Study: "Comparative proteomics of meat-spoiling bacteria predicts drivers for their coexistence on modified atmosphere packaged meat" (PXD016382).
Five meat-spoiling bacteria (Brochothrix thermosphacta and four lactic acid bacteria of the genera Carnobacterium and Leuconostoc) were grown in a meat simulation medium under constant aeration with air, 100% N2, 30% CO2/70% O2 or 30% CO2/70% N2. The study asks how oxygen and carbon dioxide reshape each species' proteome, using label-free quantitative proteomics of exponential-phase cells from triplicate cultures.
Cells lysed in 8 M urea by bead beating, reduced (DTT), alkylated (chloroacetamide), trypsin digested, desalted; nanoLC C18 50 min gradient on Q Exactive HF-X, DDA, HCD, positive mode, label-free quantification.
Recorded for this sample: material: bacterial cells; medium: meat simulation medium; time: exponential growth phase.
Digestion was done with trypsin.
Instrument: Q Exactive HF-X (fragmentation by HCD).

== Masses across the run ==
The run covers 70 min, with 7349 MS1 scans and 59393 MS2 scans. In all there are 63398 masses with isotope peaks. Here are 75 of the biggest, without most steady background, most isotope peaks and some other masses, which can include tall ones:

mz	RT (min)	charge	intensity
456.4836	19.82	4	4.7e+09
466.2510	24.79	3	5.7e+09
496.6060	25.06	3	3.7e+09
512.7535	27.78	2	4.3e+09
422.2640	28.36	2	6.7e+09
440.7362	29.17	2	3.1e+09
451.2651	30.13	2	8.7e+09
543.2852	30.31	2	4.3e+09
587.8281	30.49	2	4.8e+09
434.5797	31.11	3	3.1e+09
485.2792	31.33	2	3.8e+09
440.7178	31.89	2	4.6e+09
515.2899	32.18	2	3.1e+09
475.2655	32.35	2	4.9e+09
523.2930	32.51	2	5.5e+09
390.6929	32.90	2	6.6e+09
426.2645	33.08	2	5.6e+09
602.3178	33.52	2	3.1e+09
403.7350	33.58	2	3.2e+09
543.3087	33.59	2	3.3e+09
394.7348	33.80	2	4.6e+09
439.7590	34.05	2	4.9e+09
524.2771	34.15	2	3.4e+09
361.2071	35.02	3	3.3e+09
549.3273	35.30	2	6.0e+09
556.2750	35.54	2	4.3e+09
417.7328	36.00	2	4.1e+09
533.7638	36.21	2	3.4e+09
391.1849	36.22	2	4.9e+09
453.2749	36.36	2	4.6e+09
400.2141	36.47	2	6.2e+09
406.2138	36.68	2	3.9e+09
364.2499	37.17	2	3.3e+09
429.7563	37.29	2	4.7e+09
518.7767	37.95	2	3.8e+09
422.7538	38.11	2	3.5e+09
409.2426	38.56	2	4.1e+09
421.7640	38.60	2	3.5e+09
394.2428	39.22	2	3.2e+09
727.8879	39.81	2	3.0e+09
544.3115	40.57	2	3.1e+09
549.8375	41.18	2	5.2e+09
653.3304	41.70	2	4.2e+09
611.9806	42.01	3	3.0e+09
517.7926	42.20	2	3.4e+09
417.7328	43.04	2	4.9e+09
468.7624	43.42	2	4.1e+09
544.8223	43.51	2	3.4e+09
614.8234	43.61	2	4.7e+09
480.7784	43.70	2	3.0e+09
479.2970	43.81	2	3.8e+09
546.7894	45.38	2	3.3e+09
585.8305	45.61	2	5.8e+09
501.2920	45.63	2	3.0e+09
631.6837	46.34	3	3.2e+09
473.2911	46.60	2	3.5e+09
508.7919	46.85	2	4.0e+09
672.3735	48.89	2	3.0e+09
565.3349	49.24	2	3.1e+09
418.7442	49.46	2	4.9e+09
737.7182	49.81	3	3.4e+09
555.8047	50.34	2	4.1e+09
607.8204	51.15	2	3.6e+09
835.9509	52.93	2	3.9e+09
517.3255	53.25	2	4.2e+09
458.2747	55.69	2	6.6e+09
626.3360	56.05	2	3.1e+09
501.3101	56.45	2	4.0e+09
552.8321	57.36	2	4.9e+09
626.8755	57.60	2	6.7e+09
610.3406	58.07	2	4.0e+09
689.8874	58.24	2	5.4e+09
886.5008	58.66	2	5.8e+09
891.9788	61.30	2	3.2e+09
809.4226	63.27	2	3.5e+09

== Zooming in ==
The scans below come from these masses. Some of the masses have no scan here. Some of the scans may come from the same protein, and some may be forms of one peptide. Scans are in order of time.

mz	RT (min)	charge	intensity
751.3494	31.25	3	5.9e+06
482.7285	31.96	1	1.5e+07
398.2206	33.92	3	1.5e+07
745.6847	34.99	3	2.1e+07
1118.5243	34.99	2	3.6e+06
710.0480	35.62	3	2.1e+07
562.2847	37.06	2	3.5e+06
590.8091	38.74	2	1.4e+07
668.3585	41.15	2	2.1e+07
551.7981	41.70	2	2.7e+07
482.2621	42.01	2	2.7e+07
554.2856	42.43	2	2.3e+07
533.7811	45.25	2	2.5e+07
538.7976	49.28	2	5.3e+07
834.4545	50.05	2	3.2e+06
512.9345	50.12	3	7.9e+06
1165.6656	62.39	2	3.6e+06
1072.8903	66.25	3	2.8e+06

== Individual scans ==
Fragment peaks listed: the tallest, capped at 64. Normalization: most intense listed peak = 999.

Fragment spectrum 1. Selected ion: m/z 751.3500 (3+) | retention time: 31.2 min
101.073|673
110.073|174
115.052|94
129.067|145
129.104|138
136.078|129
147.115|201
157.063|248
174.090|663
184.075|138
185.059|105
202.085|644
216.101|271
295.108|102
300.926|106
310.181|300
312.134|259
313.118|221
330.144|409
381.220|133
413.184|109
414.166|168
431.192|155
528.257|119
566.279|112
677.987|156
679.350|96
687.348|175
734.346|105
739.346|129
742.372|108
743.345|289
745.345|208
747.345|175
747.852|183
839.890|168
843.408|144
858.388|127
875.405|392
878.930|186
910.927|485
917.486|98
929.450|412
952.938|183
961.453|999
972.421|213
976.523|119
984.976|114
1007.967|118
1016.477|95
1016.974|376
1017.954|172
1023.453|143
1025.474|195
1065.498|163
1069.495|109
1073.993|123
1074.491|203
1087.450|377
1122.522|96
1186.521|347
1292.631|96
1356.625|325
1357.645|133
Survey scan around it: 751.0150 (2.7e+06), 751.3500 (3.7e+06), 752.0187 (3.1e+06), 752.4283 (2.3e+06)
Match: NSQTAANAHGIVDNDSQM(ox)AYK picked at isotope +1 (0.99)
Source protein: Accessory secretory protein Asp1 (C122C_0693, A0ABM9V4W1)
Peaks accounted for: 147.115 -> y1, 310.181 -> y2, 381.220 -> y3, 528.257 -> y4, 743.345 -> y6, 858.388 -> y7, 972.421 -> y8, 1087.450 -> y9, 1186.521 -> y10, 1356.625 -> y12, 747.345 -> y13 2+, 839.890 -> y15 2+, 875.405 -> y16 2+, 910.927 -> y17 2+, 961.453 -> y18 2+, 1025.474 -> y19 2+, 202.085 -> b2, 330.144 -> b3, 431.192 -> b4, 129.104 -> y1-H2O, 679.350 -> y6-CH4SO, 1023.453 -> y9-CH4SO, 1122.522 -> y10-CH4SO, 1292.631 -> y12-CH4SO, 843.408 -> y16-CH4SO 2+, 878.930 -> y17-CH4SO 2+, 929.450 -> y18-CH4SO 2+, 952.938 -> y18-NH3 2+, 1016.477 -> y19-H2O 2+, 1016.974 -> y19-NH3 2+, 184.075 -> b2-H2O, 185.059 -> b2-NH3, 312.134 -> b3-H2O, 313.118 -> b3-NH3, 413.184 -> b4-H2O, 414.166 -> b4-NH3, 174.090 -> a2, 745.345 -> precursor-NH3 3+, 216.101 -> int SQ, 101.073 -> Q immonium, 110.073 -> H immonium, 136.078 -> Y immonium, 747.852 -> y13 2+ iso1

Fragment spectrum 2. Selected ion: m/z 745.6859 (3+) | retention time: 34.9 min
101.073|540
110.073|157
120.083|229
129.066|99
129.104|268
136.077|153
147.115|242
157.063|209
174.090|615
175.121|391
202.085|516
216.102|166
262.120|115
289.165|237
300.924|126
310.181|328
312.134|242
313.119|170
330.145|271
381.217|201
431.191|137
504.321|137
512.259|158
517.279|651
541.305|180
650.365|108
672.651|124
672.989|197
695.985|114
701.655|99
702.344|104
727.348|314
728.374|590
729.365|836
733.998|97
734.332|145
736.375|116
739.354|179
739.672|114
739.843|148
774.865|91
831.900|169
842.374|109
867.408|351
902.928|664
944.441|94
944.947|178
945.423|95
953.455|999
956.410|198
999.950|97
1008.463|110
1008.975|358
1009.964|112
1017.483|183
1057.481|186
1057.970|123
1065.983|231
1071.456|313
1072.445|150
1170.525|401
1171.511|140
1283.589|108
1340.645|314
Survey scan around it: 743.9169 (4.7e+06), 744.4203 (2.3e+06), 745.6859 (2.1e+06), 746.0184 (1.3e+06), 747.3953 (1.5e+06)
Match: NSQTAANAHGIVDNDSQMAYK (0.99)
Source protein: Accessory secretory protein Asp1 (C122C_0693, A0ABM9V4W1)
Peaks accounted for: 147.115 -> y1, 310.181 -> y2, 381.217 -> y3, 512.259 -> y4, 727.348 -> y6, 842.374 -> y7, 956.410 -> y8, 1071.456 -> y9, 1170.525 -> y10, 1283.589 -> y11, 1340.645 -> y12, 739.354 -> y13 2+, 774.865 -> y14 2+, 831.900 -> y15 2+, 867.408 -> y16 2+, 902.928 -> y17 2+, 953.455 -> y18 2+, 1017.483 -> y19 2+, 202.085 -> b2, 330.145 -> b3, 431.191 -> b4, 129.104 -> y1-H2O, 944.441 -> y18-H2O 2+, 944.947 -> y18-NH3 2+, 1008.463 -> y19-H2O 2+, 1008.975 -> y19-NH3 2+, 312.134 -> b3-H2O, 313.119 -> b3-NH3, 174.090 -> a2, 739.672 -> precursor-H2O 3+, 216.102 -> int SQ, 101.073 -> Q immonium, 110.073 -> H immonium, 136.077 -> Y immonium

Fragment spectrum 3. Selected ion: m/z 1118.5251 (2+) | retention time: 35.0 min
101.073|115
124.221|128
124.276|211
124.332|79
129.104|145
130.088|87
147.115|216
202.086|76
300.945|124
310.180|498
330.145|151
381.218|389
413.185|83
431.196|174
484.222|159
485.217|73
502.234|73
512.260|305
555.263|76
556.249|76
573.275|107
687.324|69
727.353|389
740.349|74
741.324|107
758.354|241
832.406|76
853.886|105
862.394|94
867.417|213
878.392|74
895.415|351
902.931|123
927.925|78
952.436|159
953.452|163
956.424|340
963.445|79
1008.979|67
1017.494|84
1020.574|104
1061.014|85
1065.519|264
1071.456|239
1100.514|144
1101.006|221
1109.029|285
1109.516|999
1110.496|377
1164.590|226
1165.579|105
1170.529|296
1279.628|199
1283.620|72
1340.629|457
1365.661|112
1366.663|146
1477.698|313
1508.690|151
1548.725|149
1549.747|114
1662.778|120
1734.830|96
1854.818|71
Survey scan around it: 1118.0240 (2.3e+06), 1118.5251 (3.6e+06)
Match: NSQTAANAHGIVDNDSQMAYK picked at isotope +1 (0.99)
Source protein: Accessory secretory protein Asp1 (C122C_0693, A0ABM9V4W1)
Peaks accounted for: 147.115 -> y1, 310.180 -> y2, 381.218 -> y3, 512.260 -> y4, 727.353 -> y6, 956.424 -> y8, 1071.456 -> y9, 1170.529 -> y10, 1283.620 -> y11, 1340.629 -> y12, 1477.698 -> y13, 1548.725 -> y14, 1662.778 -> y15, 867.417 -> y16 2+, 902.931 -> y17 2+, 953.452 -> y18 2+, 1017.494 -> y19 2+, 202.086 -> b2, 330.145 -> b3, 431.196 -> b4, 502.234 -> b5, 573.275 -> b6, 758.354 -> b8, 895.415 -> b9, 952.436 -> b10, 1065.519 -> b11, 1164.590 -> b12, 1279.628 -> b13, 1508.690 -> b15, 862.394 -> b17 2+, 1854.818 -> b18, 927.925 -> b18 2+, 963.445 -> b19 2+, 129.104 -> y1-H2O, 130.088 -> y1-NH3, 1008.979 -> y19-NH3 2+, 413.185 -> b4-H2O, 484.222 -> b5-H2O, 555.263 -> b6-H2O, 556.249 -> b6-NH3, 740.349 -> b8-H2O, 741.324 -> b8-NH3, 878.392 -> b9-NH3, 853.886 -> b17-NH3 2+, 1109.029 -> precursor-H2O 2+, 1109.516 -> precursor-NH3 2+, 101.073 -> Q immonium

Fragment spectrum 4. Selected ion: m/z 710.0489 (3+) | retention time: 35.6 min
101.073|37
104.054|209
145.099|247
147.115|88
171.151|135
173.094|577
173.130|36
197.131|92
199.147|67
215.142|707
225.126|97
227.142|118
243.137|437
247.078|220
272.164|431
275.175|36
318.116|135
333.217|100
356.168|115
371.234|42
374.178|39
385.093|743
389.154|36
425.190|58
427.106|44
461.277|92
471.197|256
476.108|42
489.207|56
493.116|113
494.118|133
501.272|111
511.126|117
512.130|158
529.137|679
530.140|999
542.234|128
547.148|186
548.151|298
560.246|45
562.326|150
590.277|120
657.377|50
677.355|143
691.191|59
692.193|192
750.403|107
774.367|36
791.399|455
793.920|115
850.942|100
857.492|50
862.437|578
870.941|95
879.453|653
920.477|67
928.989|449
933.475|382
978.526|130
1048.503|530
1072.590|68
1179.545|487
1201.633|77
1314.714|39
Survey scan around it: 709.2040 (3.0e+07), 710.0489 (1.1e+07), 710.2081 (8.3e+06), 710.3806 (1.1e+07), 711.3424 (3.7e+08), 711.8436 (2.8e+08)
Match: TAVVGNSGQIESQSLRPEQK (0.99)
Source protein: PASTA domain-containing protein (KIJ12_08555, A0A9Q3SZ38)
Peaks accounted for: 147.115 -> y1, 275.175 -> y2, 501.272 -> y4, 657.377 -> y5, 857.492 -> y7, 1072.590 -> y9, 1201.633 -> y10, 1314.714 -> y11, 750.403 -> y13 2+, 793.920 -> y14 2+, 850.942 -> y15 2+, 879.453 -> y16 2+, 928.989 -> y17 2+, 978.526 -> y18 2+, 173.094 -> b2, 272.164 -> b3, 371.234 -> b4, 870.941 -> y16-NH3 2+, 920.477 -> y17-NH3 2+, 145.099 -> a2, 101.073 -> Q immonium

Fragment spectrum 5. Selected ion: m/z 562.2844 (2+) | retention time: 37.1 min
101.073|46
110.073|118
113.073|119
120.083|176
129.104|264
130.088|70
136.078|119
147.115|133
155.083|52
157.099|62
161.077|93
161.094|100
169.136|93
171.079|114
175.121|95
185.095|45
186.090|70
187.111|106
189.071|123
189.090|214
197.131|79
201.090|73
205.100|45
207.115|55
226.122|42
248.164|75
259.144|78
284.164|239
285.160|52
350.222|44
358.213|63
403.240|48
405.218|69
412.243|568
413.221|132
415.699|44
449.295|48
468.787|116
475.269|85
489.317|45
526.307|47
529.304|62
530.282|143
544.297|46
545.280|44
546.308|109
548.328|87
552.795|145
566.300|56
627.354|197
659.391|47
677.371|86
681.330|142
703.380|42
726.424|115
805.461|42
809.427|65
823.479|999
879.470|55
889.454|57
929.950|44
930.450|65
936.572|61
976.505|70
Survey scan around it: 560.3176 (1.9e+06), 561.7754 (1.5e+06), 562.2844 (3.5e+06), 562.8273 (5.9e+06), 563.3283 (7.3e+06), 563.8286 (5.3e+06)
Match: M(ox)PDQFLQTK (0.90)
Source protein: Accessory secretory protein Asp1 (C122C_0693, A0ABM9V4W1)
Peaks accounted for: 147.115 -> y1, 248.164 -> y2, 879.470 -> y7, 976.505 -> y8, 130.088 -> y1-NH3, 358.213 -> y3-H2O, 120.083 -> F immonium

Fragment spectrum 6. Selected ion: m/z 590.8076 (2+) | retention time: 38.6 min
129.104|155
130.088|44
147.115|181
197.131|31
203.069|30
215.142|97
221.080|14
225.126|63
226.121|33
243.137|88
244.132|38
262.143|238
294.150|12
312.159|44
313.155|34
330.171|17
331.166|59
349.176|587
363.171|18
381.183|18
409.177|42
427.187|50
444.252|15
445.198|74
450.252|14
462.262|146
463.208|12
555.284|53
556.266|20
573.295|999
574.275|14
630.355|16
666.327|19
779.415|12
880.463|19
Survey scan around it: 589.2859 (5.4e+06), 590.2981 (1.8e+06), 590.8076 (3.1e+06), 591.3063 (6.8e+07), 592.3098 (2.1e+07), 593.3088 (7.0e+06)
Match: ATQTLTDAGFR (0.90)
Source protein: PASTA domain-containing protein (KIJ12_08555, A0A9Q3SZ38)
Peaks accounted for: 450.252 -> y4, 666.327 -> y6, 779.415 -> y7, 880.463 -> y8, 555.284 -> y10 2+

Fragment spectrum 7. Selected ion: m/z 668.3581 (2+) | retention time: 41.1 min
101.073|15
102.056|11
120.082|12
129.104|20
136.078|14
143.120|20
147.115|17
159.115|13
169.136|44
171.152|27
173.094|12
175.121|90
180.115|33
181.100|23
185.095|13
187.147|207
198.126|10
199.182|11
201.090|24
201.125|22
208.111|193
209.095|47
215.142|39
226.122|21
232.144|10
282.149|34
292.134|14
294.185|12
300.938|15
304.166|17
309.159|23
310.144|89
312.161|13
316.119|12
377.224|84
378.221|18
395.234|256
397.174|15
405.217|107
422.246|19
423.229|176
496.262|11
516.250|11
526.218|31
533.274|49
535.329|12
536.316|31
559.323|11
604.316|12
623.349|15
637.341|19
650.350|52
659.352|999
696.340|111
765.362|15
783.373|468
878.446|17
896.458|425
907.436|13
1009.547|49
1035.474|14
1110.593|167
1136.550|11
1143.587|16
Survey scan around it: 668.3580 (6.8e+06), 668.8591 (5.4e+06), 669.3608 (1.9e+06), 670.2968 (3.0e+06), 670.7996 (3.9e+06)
Match: QPTILSYQTER (0.99)
Source protein: Accessory secretory protein Asp1 (C122C_0693, A0ABM9V4W1)
Peaks accounted for: 175.121 -> y1, 304.166 -> y2, 405.217 -> y3, 533.274 -> y4, 696.340 -> y5, 783.373 -> y6, 896.458 -> y7, 1009.547 -> y8, 1110.593 -> y9, 226.122 -> b2, 516.250 -> y4-NH3, 765.362 -> y6-H2O, 878.446 -> y7-H2O, 208.111 -> b2-H2O, 209.095 -> b2-NH3, 309.159 -> b3-H2O, 310.144 -> b3-NH3, 422.246 -> b4-H2O, 423.229 -> b4-NH3, 535.329 -> b5-H2O, 536.316 -> b5-NH3, 623.349 -> b6-NH3, 1143.587 -> b10-H2O, 101.073 -> a1, 198.126 -> a2, 659.352 -> precursor-H2O 2+, 187.147 -> int TI-CO, 201.125 -> int LS, 215.142 -> int TI, 292.134 -> int YQ, 102.056 -> E immonium, 136.078 -> Y immonium

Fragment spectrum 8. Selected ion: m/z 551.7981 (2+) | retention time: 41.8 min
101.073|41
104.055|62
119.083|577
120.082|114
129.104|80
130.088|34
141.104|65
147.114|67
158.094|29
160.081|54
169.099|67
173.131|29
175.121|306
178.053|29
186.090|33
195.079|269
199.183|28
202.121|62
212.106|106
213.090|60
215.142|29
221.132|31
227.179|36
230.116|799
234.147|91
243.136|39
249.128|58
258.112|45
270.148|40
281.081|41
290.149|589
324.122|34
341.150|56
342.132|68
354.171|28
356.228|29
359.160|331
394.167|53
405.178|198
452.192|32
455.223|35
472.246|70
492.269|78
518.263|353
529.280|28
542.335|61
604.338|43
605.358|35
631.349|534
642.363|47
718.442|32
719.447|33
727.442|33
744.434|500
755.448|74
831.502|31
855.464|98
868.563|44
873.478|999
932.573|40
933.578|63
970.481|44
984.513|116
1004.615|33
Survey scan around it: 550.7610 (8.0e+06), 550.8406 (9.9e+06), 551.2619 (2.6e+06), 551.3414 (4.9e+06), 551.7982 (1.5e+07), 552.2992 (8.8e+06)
Match: TQELLIDDR (0.99)
Source protein: Accessory secretory protein Asp1 (C122C_0693, A0ABM9V4W1)
Peaks accounted for: 175.121 -> y1, 290.149 -> y2, 405.178 -> y3, 518.263 -> y4, 631.349 -> y5, 744.434 -> y6, 873.478 -> y7, 230.116 -> b2, 359.160 -> b3, 472.246 -> b4, 158.094 -> y1-NH3, 855.464 -> y7-H2O, 984.513 -> y8-NH3, 492.269 -> y8-H2O 2+, 212.106 -> b2-H2O, 213.090 -> b2-NH3, 341.150 -> b3-H2O, 342.132 -> b3-NH3, 455.223 -> b4-NH3, 202.121 -> a2, 199.183 -> int LL-CO, 215.142 -> int EL-CO, 227.179 -> int LL, 243.136 -> int EL, 258.112 -> int QE, 101.073 -> Q immonium

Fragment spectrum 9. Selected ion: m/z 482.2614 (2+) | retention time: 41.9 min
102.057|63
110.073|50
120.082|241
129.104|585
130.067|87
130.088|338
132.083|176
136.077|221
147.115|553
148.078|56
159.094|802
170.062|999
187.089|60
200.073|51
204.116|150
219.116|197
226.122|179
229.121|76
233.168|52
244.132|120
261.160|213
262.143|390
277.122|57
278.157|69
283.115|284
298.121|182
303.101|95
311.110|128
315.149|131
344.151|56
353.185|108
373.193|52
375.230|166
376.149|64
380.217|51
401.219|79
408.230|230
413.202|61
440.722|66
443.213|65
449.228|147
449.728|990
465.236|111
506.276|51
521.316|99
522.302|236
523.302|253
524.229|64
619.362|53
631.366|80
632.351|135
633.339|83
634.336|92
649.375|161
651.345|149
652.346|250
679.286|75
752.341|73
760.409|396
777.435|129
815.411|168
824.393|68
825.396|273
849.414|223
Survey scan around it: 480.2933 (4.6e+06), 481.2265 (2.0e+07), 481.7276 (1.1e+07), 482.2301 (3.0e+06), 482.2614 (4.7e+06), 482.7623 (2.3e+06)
Match: WQQIFNK (0.99)
Source protein: Accessory secretory protein Asp1 (C122C_0693, A0ABM9V4W1)
Peaks accounted for: 147.115 -> y1, 261.160 -> y2, 408.230 -> y3, 521.316 -> y4, 649.375 -> y5, 777.435 -> y6, 315.149 -> b2, 443.213 -> b3, 129.104 -> y1-H2O, 130.088 -> y1-NH3, 244.132 -> y2-NH3, 632.351 -> y5-NH3, 760.409 -> y6-NH3, 298.121 -> b2-NH3, 120.082 -> F immonium, 159.094 -> W immonium

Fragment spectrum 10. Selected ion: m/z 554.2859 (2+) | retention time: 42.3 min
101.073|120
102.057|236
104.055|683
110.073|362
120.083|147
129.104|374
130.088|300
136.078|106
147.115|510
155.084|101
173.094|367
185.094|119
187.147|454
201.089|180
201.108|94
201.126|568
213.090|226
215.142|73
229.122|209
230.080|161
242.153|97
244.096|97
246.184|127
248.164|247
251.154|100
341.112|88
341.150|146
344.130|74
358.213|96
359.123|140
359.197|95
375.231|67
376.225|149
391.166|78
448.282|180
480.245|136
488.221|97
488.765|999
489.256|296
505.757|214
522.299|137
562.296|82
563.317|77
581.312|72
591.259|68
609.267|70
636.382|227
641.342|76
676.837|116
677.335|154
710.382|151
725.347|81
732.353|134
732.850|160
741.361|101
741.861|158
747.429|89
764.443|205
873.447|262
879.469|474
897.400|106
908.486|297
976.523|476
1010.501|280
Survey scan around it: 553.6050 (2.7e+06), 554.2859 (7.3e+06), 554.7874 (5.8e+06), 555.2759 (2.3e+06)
Relative to scan 5, this peptide measures about 16.00 Da lighter. The peaks in common include scan 5's y1, y2, y7 and y8.
Match: MPDQFLQTK (0.99)
Source protein: Accessory secretory protein Asp1 (C122C_0693, A0ABM9V4W1)
Peaks accounted for: 147.115 -> y1, 248.164 -> y2, 376.225 -> y3, 636.382 -> y5, 764.443 -> y6, 879.469 -> y7, 976.523 -> y8, 488.765 -> y8 2+, 344.130 -> b3, 732.353 -> b6, 129.104 -> y1-H2O, 130.088 -> y1-NH3, 358.213 -> y3-H2O, 359.197 -> y3-NH3, 480.245 -> y8-NH3 2+, 201.108 -> a2, 341.150 -> int PDQ, 391.166 -> int DQF, 488.221 -> int PDQF, 101.073 -> Q immonium, 104.055 -> M immonium, 120.083 -> F immonium

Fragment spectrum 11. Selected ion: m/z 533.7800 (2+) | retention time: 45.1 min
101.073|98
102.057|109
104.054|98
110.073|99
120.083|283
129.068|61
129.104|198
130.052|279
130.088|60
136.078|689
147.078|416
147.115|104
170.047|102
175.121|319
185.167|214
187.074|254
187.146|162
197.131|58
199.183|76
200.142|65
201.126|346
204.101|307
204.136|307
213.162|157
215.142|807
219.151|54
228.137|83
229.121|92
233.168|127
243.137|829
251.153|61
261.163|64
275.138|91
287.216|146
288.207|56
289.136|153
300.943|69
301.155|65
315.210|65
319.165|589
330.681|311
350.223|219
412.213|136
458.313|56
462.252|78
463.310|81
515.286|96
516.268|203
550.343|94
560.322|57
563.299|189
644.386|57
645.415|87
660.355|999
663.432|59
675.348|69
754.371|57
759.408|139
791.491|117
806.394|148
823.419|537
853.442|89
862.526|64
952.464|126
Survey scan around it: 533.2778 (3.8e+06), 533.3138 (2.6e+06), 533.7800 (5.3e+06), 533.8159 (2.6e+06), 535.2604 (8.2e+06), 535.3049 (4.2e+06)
Match: LEYPTWTR picked at isotope +1 (0.99)
Source protein: Accessory secretory protein Asp1 (C122C_0693, A0ABM9V4W1)
Peaks accounted for: 175.121 -> y1, 462.252 -> y3, 563.299 -> y4, 660.355 -> y5, 330.681 -> y5 2+, 823.419 -> y6, 412.213 -> y6 2+, 952.464 -> y7, 243.137 -> b2, 806.394 -> y6-NH3, 215.142 -> a2, 102.057 -> E immonium, 136.078 -> Y immonium

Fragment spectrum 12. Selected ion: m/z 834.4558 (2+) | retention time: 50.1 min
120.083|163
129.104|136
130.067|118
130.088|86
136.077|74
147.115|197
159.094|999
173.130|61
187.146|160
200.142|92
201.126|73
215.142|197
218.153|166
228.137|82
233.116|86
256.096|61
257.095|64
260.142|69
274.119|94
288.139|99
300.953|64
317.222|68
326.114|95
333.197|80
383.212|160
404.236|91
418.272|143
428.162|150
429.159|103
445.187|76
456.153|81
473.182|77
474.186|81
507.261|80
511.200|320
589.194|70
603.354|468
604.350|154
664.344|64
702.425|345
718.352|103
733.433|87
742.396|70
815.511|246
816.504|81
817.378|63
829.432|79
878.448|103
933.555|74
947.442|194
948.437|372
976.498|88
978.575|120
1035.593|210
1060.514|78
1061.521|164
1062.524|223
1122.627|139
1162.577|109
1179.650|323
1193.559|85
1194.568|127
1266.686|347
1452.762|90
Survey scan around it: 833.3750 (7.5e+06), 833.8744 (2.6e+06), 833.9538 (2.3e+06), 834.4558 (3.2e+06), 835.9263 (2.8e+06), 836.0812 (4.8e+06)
Match: LTWSGSGYIVGQTVAK picked at isotope +1 (0.99)
Source protein: PASTA domain-containing protein (KIJ12_08555, A0A9Q3SZ38)
Peaks accounted for: 147.115 -> y1, 218.153 -> y2, 317.222 -> y3, 418.272 -> y4, 603.354 -> y6, 702.425 -> y7, 815.511 -> y8, 978.575 -> y9, 1035.593 -> y10, 1122.627 -> y11, 1179.650 -> y12, 1266.686 -> y13, 1452.762 -> y14, 215.142 -> b2, 129.104 -> y1-H2O, 130.088 -> y1-NH3, 200.142 -> y2-H2O, 201.126 -> y2-NH3, 383.212 -> b3-H2O, 187.146 -> a2, 260.142 -> int TW-CO, 288.139 -> int TW, 136.077 -> Y immonium, 159.094 -> W immonium

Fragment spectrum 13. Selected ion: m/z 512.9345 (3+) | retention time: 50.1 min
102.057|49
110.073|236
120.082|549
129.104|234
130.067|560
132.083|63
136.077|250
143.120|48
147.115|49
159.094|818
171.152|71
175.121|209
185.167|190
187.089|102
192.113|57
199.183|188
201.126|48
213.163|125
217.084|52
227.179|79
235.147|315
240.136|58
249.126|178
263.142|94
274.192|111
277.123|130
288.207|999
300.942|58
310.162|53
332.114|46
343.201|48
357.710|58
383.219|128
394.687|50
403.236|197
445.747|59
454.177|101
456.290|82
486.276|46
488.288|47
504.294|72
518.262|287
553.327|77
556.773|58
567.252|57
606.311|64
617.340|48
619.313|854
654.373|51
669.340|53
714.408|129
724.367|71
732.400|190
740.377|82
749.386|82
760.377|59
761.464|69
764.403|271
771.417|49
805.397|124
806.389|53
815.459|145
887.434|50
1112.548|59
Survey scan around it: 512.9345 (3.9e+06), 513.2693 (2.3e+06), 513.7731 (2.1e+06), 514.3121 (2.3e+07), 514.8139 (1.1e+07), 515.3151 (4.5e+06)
Match: FEKVDLWTDDIR (0.99)
Source protein: Accessory secretory protein Asp1 (C122C_0693, A0ABM9V4W1)
Peaks accounted for: 175.121 -> y1, 288.207 -> y2, 403.236 -> y3, 518.262 -> y4, 805.397 -> y6, 277.123 -> b2, 504.294 -> b4, 619.313 -> b5, 310.162 -> b5 2+, 732.400 -> b6, 394.687 -> y6-NH3 2+, 486.276 -> b4-H2O, 249.126 -> a2, 217.084 -> int TD, 332.114 -> int TDD, 343.201 -> int KVD, 456.290 -> int KVDL, 102.057 -> E immonium, 120.082 -> F immonium, 159.094 -> W immonium

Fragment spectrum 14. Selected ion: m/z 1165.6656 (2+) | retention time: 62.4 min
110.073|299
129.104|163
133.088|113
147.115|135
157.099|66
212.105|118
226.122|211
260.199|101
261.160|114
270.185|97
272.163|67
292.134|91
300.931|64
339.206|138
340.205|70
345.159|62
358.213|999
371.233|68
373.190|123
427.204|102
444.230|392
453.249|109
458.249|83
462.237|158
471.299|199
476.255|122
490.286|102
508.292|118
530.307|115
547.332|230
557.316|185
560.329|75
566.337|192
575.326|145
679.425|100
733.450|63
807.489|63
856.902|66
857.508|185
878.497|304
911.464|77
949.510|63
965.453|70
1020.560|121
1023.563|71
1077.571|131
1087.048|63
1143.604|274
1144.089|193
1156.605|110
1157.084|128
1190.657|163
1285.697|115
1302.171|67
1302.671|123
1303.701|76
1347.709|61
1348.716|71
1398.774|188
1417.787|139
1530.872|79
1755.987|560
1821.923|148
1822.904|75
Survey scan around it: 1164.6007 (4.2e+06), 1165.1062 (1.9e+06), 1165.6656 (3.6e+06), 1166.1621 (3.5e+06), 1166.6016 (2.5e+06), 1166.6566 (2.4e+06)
Match: ALSFGVPQINIIQTDYVIPNK (0.65); else AISFGVPQINIIQTDYVIPNK (0.25)
Leucine and isoleucine cannot be told apart here.
Source protein: Accessory secretory protein Asp1 (C122C_0693, A0ABM9V4W1)
Fragments explained for the first candidate: 147.115 -> y1, 261.160 -> y2, 358.213 -> y3, 471.299 -> y4, 949.510 -> y8, 1077.571 -> y9, 1190.657 -> y10, 1417.787 -> y12, 1530.872 -> y13, 1755.987 -> y15, 878.497 -> y15 2+, 272.163 -> b3, 476.255 -> b5, 575.326 -> b6, 129.104 -> y1-H2O, 340.205 -> y3-H2O, 458.249 -> b5-H2O, 557.316 -> b6-H2O, 547.332 -> a6, 292.134 -> int SFG, 339.206 -> int PQI, 453.249 -> int PQIN, 566.337 -> int PQINI, 679.425 -> int PQINII

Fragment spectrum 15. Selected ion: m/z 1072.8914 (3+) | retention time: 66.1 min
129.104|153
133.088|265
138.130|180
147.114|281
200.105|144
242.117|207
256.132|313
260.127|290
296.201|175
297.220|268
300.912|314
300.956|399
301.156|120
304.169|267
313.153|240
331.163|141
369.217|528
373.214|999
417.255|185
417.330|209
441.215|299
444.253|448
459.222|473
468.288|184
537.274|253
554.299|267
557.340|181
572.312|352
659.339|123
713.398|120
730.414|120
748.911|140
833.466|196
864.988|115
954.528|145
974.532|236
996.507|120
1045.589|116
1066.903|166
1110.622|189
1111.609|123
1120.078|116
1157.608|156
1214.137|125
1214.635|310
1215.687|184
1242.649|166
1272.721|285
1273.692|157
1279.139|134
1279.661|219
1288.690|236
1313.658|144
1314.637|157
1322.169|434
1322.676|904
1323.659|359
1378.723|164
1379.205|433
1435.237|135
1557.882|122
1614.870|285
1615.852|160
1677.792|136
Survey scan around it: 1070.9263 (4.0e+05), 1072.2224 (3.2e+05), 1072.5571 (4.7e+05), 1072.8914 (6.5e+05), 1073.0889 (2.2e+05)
Match: TGTAQISENNQYLQGLSN(deam)AIHSVMVLAPEK picked at isotope +2 (0.35); else TGTAQISENNQYLQ(deam)GLSNAIHSVMVLAPEK picked at isotope +2 (0.30); else TGTAQISENN(deam)QYLQGLSNAIHSVMVLAPEK picked at isotope +2 (0.10); else TGTAQISEN(deam)NQYLQGLSNAIHSVMVLAPEK picked at isotope +2 (0.10); else something unlisted (0.15)
Source protein: PASTA domain-containing protein (KIJ12_08555, A0A9Q3SZ38)
Fragments explained for the first candidate: 147.114 -> y1, 373.214 -> y3, 444.253 -> y4, 557.340 -> y5, 1110.622 -> y10, 748.911 -> y14 2+, 954.528 -> y18 2+, 1214.137 -> y22 2+, 1322.169 -> y24 2+, 1378.723 -> y25 2+, 260.127 -> b3, 331.163 -> b4, 459.222 -> b5, 572.312 -> b6, 659.339 -> b7, 129.104 -> y1-H2O, 1313.658 -> y24-NH3 2+, 242.117 -> b3-H2O, 313.153 -> b4-H2O, 441.215 -> b5-H2O, 554.299 -> b6-H2O, 301.156 -> int TAQ, 1214.635 -> y22 2+ iso1, 1322.676 -> y24 2+ iso1

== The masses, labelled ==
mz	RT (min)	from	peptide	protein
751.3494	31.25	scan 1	NSQTAANAHGIVDNDSQM(ox)AYK picked at isotope +1	Accessory secretory protein Asp1 (A0ABM9V4W1)
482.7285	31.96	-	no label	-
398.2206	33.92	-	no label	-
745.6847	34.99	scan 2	NSQTAANAHGIVDNDSQMAYK	Accessory secretory protein Asp1 (A0ABM9V4W1)
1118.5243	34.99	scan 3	NSQTAANAHGIVDNDSQMAYK picked at isotope +1	Accessory secretory protein Asp1 (A0ABM9V4W1)
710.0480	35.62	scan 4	TAVVGNSGQIESQSLRPEQK	PASTA domain-containing protein (A0A9Q3SZ38)
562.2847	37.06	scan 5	M(ox)PDQFLQTK	Accessory secretory protein Asp1 (A0ABM9V4W1)
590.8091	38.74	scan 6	ATQTLTDAGFR	PASTA domain-containing protein (A0A9Q3SZ38)
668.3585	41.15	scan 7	QPTILSYQTER	Accessory secretory protein Asp1 (A0ABM9V4W1)
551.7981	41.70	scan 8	TQELLIDDR	Accessory secretory protein Asp1 (A0ABM9V4W1)
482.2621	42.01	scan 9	WQQIFNK	Accessory secretory protein Asp1 (A0ABM9V4W1)
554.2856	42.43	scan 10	MPDQFLQTK	Accessory secretory protein Asp1 (A0ABM9V4W1)
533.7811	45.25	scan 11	LEYPTWTR picked at isotope +1	Accessory secretory protein Asp1 (A0ABM9V4W1)
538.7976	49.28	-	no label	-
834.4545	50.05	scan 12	LTWSGSGYIVGQTVAK picked at isotope +1	PASTA domain-containing protein (A0A9Q3SZ38)
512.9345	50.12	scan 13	FEKVDLWTDDIR	Accessory secretory protein Asp1 (A0ABM9V4W1)
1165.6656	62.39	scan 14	ALSFGVPQINIIQTDYVIPNK (I or L uncertain)	Accessory secretory protein Asp1 (A0ABM9V4W1)
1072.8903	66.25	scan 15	TGTAQISENNQYLQGLSN(deam)AIHSVMVLAPEK picked at isotope +2 (uncertain)	PASTA domain-containing protein (A0A9Q3SZ38)

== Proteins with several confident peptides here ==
- Scans 1, 2, 3, 5, 7, 8, 9, 10, 11, 13 and 14: 8 peptides of Accessory secretory protein Asp1 (C122C_0693, A0ABM9V4W1). These scans cover residues 113-141, 234-244, 353-373, 403-432 and 480-486 of its 492 residues.
- Scans 4, 6, 12 and 15: 4 peptides of PASTA domain-containing protein (KIJ12_08555, A0A9Q3SZ38). These scans cover residues 531-560, 624-654 and 693-708 of its 726 residues.